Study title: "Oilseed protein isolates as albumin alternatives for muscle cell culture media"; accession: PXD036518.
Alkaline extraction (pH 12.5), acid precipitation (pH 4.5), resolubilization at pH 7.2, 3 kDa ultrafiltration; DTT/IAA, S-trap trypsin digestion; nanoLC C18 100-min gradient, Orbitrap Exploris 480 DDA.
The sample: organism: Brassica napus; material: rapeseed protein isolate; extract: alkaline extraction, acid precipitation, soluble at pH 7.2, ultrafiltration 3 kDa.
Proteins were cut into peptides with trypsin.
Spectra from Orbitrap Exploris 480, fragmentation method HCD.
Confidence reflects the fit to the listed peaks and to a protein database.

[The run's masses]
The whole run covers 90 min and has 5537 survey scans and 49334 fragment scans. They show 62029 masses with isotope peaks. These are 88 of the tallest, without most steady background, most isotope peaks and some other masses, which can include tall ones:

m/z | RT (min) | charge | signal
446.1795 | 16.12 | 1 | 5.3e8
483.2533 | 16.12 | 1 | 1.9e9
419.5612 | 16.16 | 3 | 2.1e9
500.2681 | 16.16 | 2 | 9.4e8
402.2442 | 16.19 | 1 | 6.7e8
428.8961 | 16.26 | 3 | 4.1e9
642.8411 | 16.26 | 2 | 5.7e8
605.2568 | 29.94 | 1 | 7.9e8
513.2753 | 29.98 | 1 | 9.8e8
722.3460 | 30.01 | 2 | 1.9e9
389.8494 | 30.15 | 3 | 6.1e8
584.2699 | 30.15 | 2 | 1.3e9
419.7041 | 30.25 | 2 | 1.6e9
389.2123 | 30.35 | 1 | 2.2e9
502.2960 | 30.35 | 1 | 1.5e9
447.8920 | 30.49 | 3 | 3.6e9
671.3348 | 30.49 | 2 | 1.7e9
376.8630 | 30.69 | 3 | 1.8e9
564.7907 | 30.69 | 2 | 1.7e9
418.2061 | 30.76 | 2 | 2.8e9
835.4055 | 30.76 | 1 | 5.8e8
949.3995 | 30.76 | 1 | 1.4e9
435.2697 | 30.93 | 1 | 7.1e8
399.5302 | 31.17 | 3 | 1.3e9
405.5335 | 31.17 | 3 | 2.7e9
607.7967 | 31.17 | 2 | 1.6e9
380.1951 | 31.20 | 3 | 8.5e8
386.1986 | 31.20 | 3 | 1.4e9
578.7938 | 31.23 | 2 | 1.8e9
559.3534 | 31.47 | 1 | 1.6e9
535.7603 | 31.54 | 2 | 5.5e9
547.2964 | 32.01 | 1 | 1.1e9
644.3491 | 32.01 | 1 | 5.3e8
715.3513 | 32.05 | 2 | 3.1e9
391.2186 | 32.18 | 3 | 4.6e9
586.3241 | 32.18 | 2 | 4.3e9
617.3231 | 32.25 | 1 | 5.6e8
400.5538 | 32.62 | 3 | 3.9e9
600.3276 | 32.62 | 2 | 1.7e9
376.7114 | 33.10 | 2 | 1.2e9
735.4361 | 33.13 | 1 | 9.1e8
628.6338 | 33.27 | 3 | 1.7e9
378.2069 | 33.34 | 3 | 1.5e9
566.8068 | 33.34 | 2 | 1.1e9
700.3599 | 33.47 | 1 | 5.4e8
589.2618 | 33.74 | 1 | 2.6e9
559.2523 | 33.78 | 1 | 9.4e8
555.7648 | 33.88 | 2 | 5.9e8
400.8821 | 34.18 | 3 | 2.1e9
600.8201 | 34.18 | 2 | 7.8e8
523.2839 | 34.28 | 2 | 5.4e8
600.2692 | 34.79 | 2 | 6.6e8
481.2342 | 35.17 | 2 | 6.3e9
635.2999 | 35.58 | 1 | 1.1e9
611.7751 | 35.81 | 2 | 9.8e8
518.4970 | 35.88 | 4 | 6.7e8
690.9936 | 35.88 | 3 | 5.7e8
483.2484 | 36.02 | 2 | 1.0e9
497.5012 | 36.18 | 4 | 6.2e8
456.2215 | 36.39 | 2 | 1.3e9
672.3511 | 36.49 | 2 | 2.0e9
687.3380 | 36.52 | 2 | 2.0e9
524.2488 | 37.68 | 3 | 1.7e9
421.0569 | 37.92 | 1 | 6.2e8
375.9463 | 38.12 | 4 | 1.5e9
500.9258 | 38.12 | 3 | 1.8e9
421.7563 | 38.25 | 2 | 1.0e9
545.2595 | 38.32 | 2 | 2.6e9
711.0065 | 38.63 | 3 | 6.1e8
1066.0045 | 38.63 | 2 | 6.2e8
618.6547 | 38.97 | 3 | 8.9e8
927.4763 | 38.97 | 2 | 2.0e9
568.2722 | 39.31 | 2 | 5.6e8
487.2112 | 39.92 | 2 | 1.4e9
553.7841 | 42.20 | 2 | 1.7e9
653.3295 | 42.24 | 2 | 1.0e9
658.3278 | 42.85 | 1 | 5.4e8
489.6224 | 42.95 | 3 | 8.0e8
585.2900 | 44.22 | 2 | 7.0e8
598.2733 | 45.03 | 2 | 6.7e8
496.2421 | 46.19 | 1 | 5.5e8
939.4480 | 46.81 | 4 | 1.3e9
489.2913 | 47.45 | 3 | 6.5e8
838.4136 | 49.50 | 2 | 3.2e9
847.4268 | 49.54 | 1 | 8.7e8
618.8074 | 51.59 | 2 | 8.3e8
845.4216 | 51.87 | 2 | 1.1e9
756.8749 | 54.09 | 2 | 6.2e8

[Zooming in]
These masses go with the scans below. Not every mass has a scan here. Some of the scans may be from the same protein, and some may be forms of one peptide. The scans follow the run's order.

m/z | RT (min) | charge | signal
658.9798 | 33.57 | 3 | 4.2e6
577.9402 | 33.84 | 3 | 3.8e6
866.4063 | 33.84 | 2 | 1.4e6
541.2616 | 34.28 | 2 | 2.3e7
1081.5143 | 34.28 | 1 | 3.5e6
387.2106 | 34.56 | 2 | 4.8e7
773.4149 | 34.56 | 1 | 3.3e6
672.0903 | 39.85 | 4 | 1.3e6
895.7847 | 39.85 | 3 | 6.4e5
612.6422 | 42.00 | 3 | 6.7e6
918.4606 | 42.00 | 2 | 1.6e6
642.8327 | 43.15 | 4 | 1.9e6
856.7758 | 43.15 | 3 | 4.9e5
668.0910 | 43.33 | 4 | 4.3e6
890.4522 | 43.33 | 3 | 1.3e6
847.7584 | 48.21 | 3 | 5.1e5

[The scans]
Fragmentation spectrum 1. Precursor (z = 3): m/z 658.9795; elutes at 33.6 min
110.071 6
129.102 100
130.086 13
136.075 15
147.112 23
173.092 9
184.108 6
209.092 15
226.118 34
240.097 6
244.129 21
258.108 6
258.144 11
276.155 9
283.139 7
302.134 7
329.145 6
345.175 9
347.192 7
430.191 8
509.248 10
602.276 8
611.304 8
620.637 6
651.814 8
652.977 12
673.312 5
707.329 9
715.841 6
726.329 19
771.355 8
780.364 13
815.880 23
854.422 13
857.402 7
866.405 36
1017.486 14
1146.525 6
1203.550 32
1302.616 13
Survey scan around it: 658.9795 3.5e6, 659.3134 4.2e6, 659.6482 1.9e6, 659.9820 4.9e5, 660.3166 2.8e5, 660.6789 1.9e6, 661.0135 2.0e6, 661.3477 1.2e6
What each peak is: 147.112 -> y1; 276.155 -> y2; 347.192 -> y3; 611.304 -> y5; 726.329 -> y6; 854.422 -> y7; 1017.486 -> y8; 509.248 -> y8²⁺; 1146.525 -> y9; 1203.550 -> y10; 602.276 -> y10²⁺; 1302.616 -> y11; 651.814 -> y11²⁺; 715.841 -> y12²⁺; 780.364 -> y13²⁺; 815.880 -> y14²⁺; 866.405 -> y15²⁺; 620.637 -> y16³⁺; 244.129 -> b2; 345.175 -> b3; 173.092 -> b3²⁺; 673.312 -> b6; 129.102 -> y1-H2O; 130.086 -> y1-NH3; 258.144 -> y2-H2O; 707.329 -> y12-NH3²⁺; 771.355 -> y13-H2O²⁺; 857.402 -> y15-H2O²⁺; 226.118 -> b2-H2O; 652.977 -> parent-H2O³⁺; 240.097 -> int(EQ-H2O); 258.108 -> int(EQ); 302.134 -> int(TAE); 329.145 -> int(AEQ); 430.191 -> int(TAEQ); 136.075 -> imm. Y
Putative IDs:
- DKTAEQVGEYKDYTAEK 0.99
Protein: a variant or close relative of BnaCnng32920D protein (BnaCnng32920D, A0A078J5N2)

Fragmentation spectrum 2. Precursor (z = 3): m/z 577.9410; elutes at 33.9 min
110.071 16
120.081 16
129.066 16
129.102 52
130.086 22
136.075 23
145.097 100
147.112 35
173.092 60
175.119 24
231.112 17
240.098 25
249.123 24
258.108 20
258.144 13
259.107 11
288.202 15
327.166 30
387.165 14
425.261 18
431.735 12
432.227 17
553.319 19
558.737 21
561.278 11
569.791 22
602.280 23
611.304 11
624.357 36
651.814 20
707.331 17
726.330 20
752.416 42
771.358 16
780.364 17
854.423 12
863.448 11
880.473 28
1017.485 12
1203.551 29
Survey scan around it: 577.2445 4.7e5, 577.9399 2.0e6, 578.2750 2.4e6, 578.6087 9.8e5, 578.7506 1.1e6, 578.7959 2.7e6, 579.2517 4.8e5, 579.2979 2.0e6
Relative to scan 1, this peptide measures about 243.12 Da lighter. The peaks in common include scan 1's y5, y6, y7, y8, y10, y10²⁺, y11²⁺ and y13²⁺.
What each peak is: 147.112 -> y1; 611.304 -> y5; 726.330 -> y6; 854.423 -> y7; 1017.485 -> y8; 1203.551 -> y10; 602.280 -> y10²⁺; 651.814 -> y11²⁺; 780.364 -> y13²⁺; 173.092 -> b2; 129.102 -> y1-H2O; 130.086 -> y1-NH3; 258.144 -> y2-H2O; 707.331 -> y12-NH3²⁺; 771.358 -> y13-H2O²⁺; 145.097 -> a2; 240.098 -> int(EQ-H2O); 258.108 -> int(EQ); 136.075 -> imm. Y
Putative IDs:
- TAEQVGEYKDYTAEK 0.99
Protein: a variant or close relative of BnaCnng32920D protein (BnaCnng32920D, A0A078J5N2)
Another precursor seems to contribute: EFQQAQHLR [z=2] - 175.119 -> y1; 288.202 -> y2; 425.261 -> y3; 553.319 -> y4; 624.357 -> y5; 752.416 -> y6; 880.473 -> y7

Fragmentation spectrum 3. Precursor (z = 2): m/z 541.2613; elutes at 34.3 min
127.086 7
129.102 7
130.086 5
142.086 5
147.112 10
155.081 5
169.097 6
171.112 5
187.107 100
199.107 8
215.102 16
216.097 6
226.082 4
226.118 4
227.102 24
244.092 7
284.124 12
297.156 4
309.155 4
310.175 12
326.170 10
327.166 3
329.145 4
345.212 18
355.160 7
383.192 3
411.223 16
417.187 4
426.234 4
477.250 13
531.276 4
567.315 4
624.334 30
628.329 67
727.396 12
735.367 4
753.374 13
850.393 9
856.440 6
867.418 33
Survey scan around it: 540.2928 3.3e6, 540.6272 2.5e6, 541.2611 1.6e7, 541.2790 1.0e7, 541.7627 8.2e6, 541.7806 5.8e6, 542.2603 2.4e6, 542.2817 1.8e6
What each peak is: 147.112 -> y1; 310.175 -> y2; 411.223 -> y3; 567.315 -> y5; 624.334 -> y6; 753.374 -> y7; 867.418 -> y8; 215.102 -> b2; 329.145 -> b3; 129.102 -> y1-H2O; 130.086 -> y1-NH3; 735.367 -> y7-H2O; 850.393 -> y8-NH3; 187.107 -> a2; 216.097 -> int(NE-CO); 226.082 -> int(NE-H2O); 244.092 -> int(NE)
Putative IDs:
- DVNEGGVTYK 0.99
Protein: BnaCnng32920D protein (BnaCnng32920D, A0A078J5N2)
Another precursor seems to contribute: AGPEVPGEPTK [z=2] - 226.118 -> b3; 345.212 -> y3; 355.160 -> b4; 531.276 -> y5; 628.329 -> y6; 727.396 -> y7; 856.440 -> y8

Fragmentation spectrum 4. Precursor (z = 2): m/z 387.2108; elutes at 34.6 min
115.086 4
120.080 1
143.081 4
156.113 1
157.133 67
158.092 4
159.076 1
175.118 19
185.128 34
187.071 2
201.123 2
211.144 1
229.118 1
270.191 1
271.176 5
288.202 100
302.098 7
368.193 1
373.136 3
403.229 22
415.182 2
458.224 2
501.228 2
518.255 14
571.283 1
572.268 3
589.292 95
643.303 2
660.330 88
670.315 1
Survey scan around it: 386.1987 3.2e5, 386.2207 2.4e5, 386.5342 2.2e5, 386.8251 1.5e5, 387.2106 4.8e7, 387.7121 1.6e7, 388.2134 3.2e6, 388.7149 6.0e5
What each peak is: 175.118 -> y1; 288.202 -> y2; 403.229 -> y3; 518.255 -> y4; 589.292 -> y5; 660.330 -> y6; 185.128 -> b2; 158.092 -> y1-NH3; 270.191 -> y2-H2O; 271.176 -> y2-NH3; 501.228 -> y4-NH3; 571.283 -> y5-H2O; 572.268 -> y5-NH3; 643.303 -> y6-NH3; 157.133 -> a2; 115.086 -> int(AA-CO); 143.081 -> int(AA); 159.076 -> int(AD-CO); 187.071 -> int(AD); 201.123 -> int(DL-CO); 229.118 -> int(DL); 302.098 -> int(ADD); 373.136 -> int(AADD); 415.182 -> int(ADDL)
Putative IDs:
- LAADDLR 0.99
Protein: BnaCnng32920D protein (BnaCnng32920D, A0A078J5N2)

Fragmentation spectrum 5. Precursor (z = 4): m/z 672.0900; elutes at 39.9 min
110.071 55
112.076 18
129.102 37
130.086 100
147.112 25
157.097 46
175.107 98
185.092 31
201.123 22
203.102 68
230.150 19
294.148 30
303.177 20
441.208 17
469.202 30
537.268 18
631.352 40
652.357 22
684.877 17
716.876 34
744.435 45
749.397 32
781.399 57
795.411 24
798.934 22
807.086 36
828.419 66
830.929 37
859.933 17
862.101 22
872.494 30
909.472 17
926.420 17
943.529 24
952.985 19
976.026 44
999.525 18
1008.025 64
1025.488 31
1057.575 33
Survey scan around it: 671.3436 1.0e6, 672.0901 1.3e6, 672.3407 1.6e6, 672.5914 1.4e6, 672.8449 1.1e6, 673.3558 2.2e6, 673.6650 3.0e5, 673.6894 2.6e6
What each peak is: 147.112 -> y1; 294.148 -> y2; 537.268 -> y5; 652.357 -> y12²⁺; 716.876 -> y13²⁺; 781.399 -> y14²⁺; 830.929 -> y15²⁺; 1008.025 -> y19²⁺; 828.419 -> y23³⁺; 862.101 -> y24³⁺; 203.102 -> b2; 926.420 -> b9; 1025.488 -> b10; 129.102 -> y1-H2O; 130.086 -> y1-NH3; 230.150 -> y2-CH4SO; 684.877 -> y13-CH4SO²⁺; 749.397 -> y14-CH4SO²⁺; 798.934 -> y15-CH4SO²⁺; 976.026 -> y19-CH4SO²⁺; 185.092 -> b2-H2O; 175.107 -> a2; 469.202 -> int(TTEH); 110.071 -> imm. H
Putative IDs:
- TTTTEHPSAVVEETERPGIIGSVM(ox)K 0.90
Protein: BnaCnng32920D protein (BnaCnng32920D, A0A078J5N2)

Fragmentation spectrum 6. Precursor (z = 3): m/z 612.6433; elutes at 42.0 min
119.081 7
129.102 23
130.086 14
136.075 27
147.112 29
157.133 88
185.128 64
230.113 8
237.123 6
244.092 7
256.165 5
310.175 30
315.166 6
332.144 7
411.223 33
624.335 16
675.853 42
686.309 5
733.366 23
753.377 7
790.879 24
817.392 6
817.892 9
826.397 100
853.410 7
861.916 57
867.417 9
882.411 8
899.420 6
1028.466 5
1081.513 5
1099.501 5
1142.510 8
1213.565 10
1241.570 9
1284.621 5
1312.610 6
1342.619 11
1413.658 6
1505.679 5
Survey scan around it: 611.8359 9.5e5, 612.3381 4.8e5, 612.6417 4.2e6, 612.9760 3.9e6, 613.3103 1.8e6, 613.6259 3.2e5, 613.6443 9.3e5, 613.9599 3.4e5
Against scan 3, this peptide measures about 754.40 Da heavier. The peaks in common include that scan's y1, y2, y3, y6, y7 and y8.
What each peak is: 147.112 -> y1; 310.175 -> y2; 411.223 -> y3; 624.335 -> y6; 753.377 -> y7; 867.417 -> y8; 1081.513 -> y10; 675.853 -> y12²⁺; 733.366 -> y13²⁺; 790.879 -> y14²⁺; 826.397 -> y15²⁺; 861.916 -> y16²⁺; 185.128 -> b2; 256.165 -> b3; 129.102 -> y1-H2O; 130.086 -> y1-NH3; 817.392 -> y15-H2O²⁺; 817.892 -> y15-NH3²⁺; 853.410 -> b8-NH3; 157.133 -> a2; 244.092 -> int(NE); 315.166 -> int(GGVT); 136.075 -> imm. Y
Putative IDs:
- LAADDLRDVNEGGVTYK 0.99
Protein: BnaCnng32920D protein (BnaCnng32920D, A0A078J5N2)

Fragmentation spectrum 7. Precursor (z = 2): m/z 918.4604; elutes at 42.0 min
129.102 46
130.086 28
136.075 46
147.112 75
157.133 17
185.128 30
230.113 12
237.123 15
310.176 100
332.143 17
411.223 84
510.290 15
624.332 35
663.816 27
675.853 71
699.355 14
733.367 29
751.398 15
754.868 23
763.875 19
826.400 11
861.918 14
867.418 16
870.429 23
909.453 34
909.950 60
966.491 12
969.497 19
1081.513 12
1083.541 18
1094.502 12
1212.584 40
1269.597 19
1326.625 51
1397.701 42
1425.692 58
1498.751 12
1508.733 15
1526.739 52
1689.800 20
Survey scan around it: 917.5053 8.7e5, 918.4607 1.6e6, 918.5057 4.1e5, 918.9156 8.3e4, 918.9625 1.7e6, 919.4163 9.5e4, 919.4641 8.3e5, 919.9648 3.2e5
The same neutral mass as scan 6, in a different charge state and at about the same time. The peaks in common include that scan's y3, y6, y8, y10, y12²⁺, y13²⁺, y15²⁺ and y16²⁺.
What each peak is: 147.112 -> y1; 310.176 -> y2; 411.223 -> y3; 510.290 -> y4; 624.332 -> y6; 867.418 -> y8; 966.491 -> y9; 1081.513 -> y10; 675.853 -> y12²⁺; 733.367 -> y13²⁺; 826.400 -> y15²⁺; 861.918 -> y16²⁺; 185.128 -> b2; 870.429 -> b8; 969.497 -> b9; 1083.541 -> b10; 1212.584 -> b11; 1269.597 -> b12; 1326.625 -> b13; 663.816 -> b13²⁺; 1425.692 -> b14; 1526.739 -> b15; 763.875 -> b15²⁺; 1689.800 -> b16; 129.102 -> y1-H2O; 130.086 -> y1-NH3; 1508.733 -> b15-H2O; 754.868 -> b15-H2O²⁺; 157.133 -> a2; 1397.701 -> a14; 1498.751 -> a15; 909.453 -> parent-H2O²⁺; 909.950 -> parent-NH3²⁺; 136.075 -> imm. Y
Putative IDs:
- LAADDLRDVNEGGVTYK 0.99
Protein: BnaCnng32920D protein (BnaCnng32920D, A0A078J5N2)

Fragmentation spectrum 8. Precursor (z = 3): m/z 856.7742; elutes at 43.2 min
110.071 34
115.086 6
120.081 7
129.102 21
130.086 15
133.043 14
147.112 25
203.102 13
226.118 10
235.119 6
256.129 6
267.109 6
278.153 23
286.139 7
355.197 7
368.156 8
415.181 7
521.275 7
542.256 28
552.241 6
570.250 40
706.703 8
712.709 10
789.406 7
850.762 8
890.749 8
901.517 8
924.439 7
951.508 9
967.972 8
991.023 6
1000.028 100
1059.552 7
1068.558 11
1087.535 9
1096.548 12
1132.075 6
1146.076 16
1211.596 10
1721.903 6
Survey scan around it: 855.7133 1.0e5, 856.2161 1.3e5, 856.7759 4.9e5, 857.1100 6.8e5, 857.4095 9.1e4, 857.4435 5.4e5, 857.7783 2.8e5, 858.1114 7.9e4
Relative to scan 5, this peptide measures about 117.03 Da lighter. The peaks in common include scan 5's b2 and y1. Shifted by that mass, divided by the ion's charge: that scan's y23³⁺ to 789.406 (y22³⁺ here).
What each peak is: 147.112 -> y1; 278.153 -> y2; 521.275 -> y5; 901.517 -> y9; 951.508 -> y18²⁺; 1000.028 -> y19²⁺; 1068.558 -> y20²⁺; 789.406 -> y22³⁺; 203.102 -> b2; 570.250 -> b5; 924.439 -> b9; 967.972 -> b18²⁺; 1096.548 -> b21²⁺; 1146.076 -> b22²⁺; 1211.596 -> b23²⁺; 129.102 -> y1-H2O; 130.086 -> y1-NH3; 991.023 -> y19-H2O²⁺; 1059.552 -> y20-H2O²⁺; 286.139 -> b3-H2O; 415.181 -> b4-H2O; 552.241 -> b5-H2O; 1087.535 -> b21-H2O²⁺; 542.256 -> a5; 850.762 -> parent-H2O³⁺; 235.119 -> int(HP); 256.129 -> int(PSA); 267.109 -> int(EH); 355.197 -> int(PSAV); 368.156 -> int(TEH); 110.071 -> imm. H
Putative IDs:
- TTTEHPSAVVEETERPGIIGSVMK 0.90
Protein: BnaCnng32920D protein (BnaCnng32920D, A0A078J5N2)

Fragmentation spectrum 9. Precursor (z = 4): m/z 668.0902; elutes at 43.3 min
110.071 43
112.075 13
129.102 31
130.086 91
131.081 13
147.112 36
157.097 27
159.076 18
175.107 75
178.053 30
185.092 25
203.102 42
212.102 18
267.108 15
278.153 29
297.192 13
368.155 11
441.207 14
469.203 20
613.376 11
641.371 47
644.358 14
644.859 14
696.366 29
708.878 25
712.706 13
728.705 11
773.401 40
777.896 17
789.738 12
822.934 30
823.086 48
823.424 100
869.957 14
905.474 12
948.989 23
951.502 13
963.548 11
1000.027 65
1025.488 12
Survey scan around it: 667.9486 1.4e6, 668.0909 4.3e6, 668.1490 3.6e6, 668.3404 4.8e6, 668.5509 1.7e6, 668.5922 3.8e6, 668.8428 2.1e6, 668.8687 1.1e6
Against scan 5, the neutral mass is about 16.00 Da lighter. Shared peaks include scan 5's b2, b10 and y1. Shifted by that mass, divided by the ion's charge: scan 5's y2 to 278.153, y12²⁺ to 644.358, y13²⁺ to 708.878, y14²⁺ to 773.401, y15²⁺ to 822.934.
What each peak is: 147.112 -> y1; 278.153 -> y2; 644.358 -> y12²⁺; 708.878 -> y13²⁺; 773.401 -> y14²⁺; 822.934 -> y15²⁺; 951.502 -> y18²⁺; 1000.027 -> y19²⁺; 712.706 -> y20³⁺; 823.086 -> y23³⁺; 203.102 -> b2; 1025.488 -> b10; 129.102 -> y1-H2O; 130.086 -> y1-NH3; 185.092 -> b2-H2O; 175.107 -> a2; 131.081 -> int(SA-CO); 159.076 -> int(SA); 267.108 -> int(EH); 368.155 -> int(TEH); 469.203 -> int(TTEH); 110.071 -> imm. H; 644.859 -> y12²⁺+i; 823.424 -> y23³⁺+i
Putative IDs:
- TTTTEHPSAVVEETERPGIIGSVMK 0.90
Protein: BnaCnng32920D protein (BnaCnng32920D, A0A078J5N2)

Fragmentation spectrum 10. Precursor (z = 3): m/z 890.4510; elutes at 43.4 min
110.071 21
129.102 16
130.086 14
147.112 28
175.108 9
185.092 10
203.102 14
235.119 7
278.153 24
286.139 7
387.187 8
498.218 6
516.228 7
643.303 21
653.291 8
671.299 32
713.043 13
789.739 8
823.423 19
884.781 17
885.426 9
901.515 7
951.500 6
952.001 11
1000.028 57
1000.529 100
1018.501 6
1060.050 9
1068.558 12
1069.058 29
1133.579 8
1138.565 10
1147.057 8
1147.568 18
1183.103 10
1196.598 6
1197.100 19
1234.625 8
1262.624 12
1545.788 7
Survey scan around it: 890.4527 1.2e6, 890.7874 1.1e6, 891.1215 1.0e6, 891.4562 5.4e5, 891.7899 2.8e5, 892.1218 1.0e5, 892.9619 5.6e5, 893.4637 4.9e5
Same neutral mass as scan 9, in a different charge state and at about the same time. The peaks in common include scan 9's b2, y1, y2, y18²⁺ and y19²⁺.
What each peak is: 147.112 -> y1; 278.153 -> y2; 901.515 -> y9; 1545.788 -> y14; 951.500 -> y18²⁺; 1000.028 -> y19²⁺; 1068.558 -> y20²⁺; 203.102 -> b2; 671.299 -> b6; 1018.501 -> b19²⁺; 1147.057 -> b22²⁺; 1196.598 -> b23²⁺; 129.102 -> y1-H2O; 130.086 -> y1-NH3; 1060.050 -> y20-NH3²⁺; 185.092 -> b2-H2O; 286.139 -> b3-H2O; 387.187 -> b4-H2O; 516.228 -> b5-H2O; 653.291 -> b6-H2O; 175.108 -> a2; 643.303 -> a6; 884.781 -> parent-NH3³⁺; 235.119 -> int(HP); 110.071 -> imm. H; 952.001 -> y18²⁺+i; 1000.529 -> y19²⁺+i; 1069.058 -> y20²⁺+i; 1147.568 -> b22²⁺+i
Putative IDs:
- TTTTEHPSAVVEETERPGIIGSVMK 0.90
Protein: BnaCnng32920D protein (BnaCnng32920D, A0A078J5N2)

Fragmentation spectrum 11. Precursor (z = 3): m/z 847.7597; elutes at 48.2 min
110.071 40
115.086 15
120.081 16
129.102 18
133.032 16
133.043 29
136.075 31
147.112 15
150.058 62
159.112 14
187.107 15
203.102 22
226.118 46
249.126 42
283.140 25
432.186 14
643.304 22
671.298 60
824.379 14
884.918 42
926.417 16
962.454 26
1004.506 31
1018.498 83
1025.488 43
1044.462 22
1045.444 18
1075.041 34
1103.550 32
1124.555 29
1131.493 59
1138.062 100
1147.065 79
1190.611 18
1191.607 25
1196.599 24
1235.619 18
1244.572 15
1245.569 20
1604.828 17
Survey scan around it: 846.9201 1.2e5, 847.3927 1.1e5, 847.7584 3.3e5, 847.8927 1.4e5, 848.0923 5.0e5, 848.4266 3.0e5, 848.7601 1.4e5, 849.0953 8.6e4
Against scan 10, this peptide measures about 128.07 Da lighter. The peaks in common include that scan's b2, b6, b19²⁺, b22²⁺ and b23²⁺. Moved by the same mass, divided by the ion's charge: that scan's y20²⁺ to 1004.506 (y19²⁺ here).
What each peak is: 150.058 -> y1; 249.126 -> y2; 1004.506 -> y19²⁺; 203.102 -> b2; 671.298 -> b6; 926.417 -> b9; 1025.488 -> b10; 1124.555 -> b11; 884.918 -> b16²⁺; 1018.498 -> b19²⁺; 1075.041 -> b20²⁺; 1103.550 -> b21²⁺; 1147.065 -> b22²⁺; 1196.599 -> b23²⁺; 1138.062 -> b22-H2O²⁺; 643.304 -> a6; 159.112 -> int(SV-CO); 187.107 -> int(SV); 110.071 -> imm. H
Putative IDs:
- TTTTEHPSAVVEETERPGIIGSVM 0.90
Protein: BnaCnng32920D protein (BnaCnng32920D, A0A078J5N2)

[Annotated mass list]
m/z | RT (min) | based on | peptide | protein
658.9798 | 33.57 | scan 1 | DKTAEQVGEYKDYTAEK | a variant or close relative of BnaCnng32920D protein (A0A078J5N2)
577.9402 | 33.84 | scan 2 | TAEQVGEYKDYTAEK | a variant or close relative of BnaCnng32920D protein (A0A078J5N2)
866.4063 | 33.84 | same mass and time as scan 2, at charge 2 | TAEQVGEYKDYTAEK | a variant or close relative of BnaCnng32920D protein (A0A078J5N2)
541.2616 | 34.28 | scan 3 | DVNEGGVTYK | BnaCnng32920D protein (A0A078J5N2)
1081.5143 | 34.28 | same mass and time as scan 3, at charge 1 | DVNEGGVTYK | BnaCnng32920D protein (A0A078J5N2)
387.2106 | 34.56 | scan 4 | LAADDLR | BnaCnng32920D protein (A0A078J5N2)
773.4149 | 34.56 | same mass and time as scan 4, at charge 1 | LAADDLR | BnaCnng32920D protein (A0A078J5N2)
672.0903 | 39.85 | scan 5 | TTTTEHPSAVVEETERPGIIGSVM(ox)K | BnaCnng32920D protein (A0A078J5N2)
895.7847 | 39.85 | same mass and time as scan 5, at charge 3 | TTTTEHPSAVVEETERPGIIGSVM(ox)K | BnaCnng32920D protein (A0A078J5N2)
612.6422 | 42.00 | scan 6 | LAADDLRDVNEGGVTYK | BnaCnng32920D protein (A0A078J5N2)
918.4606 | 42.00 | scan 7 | LAADDLRDVNEGGVTYK | BnaCnng32920D protein (A0A078J5N2)
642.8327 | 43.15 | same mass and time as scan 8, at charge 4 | TTTEHPSAVVEETERPGIIGSVMK | BnaCnng32920D protein (A0A078J5N2)
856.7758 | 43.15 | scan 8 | TTTEHPSAVVEETERPGIIGSVMK | BnaCnng32920D protein (A0A078J5N2)
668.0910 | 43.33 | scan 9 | TTTTEHPSAVVEETERPGIIGSVMK | BnaCnng32920D protein (A0A078J5N2)
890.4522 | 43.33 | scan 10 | TTTTEHPSAVVEETERPGIIGSVMK | BnaCnng32920D protein (A0A078J5N2)
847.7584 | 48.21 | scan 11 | TTTTEHPSAVVEETERPGIIGSVM | BnaCnng32920D protein (A0A078J5N2)

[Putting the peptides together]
- Scans 1, 2, 3, 4, 5, 6, 7, 8, 9, 10 and 11: 8 peptides of BnaCnng32920D protein (BnaCnng32920D, A0A078J5N2) or of its close relatives.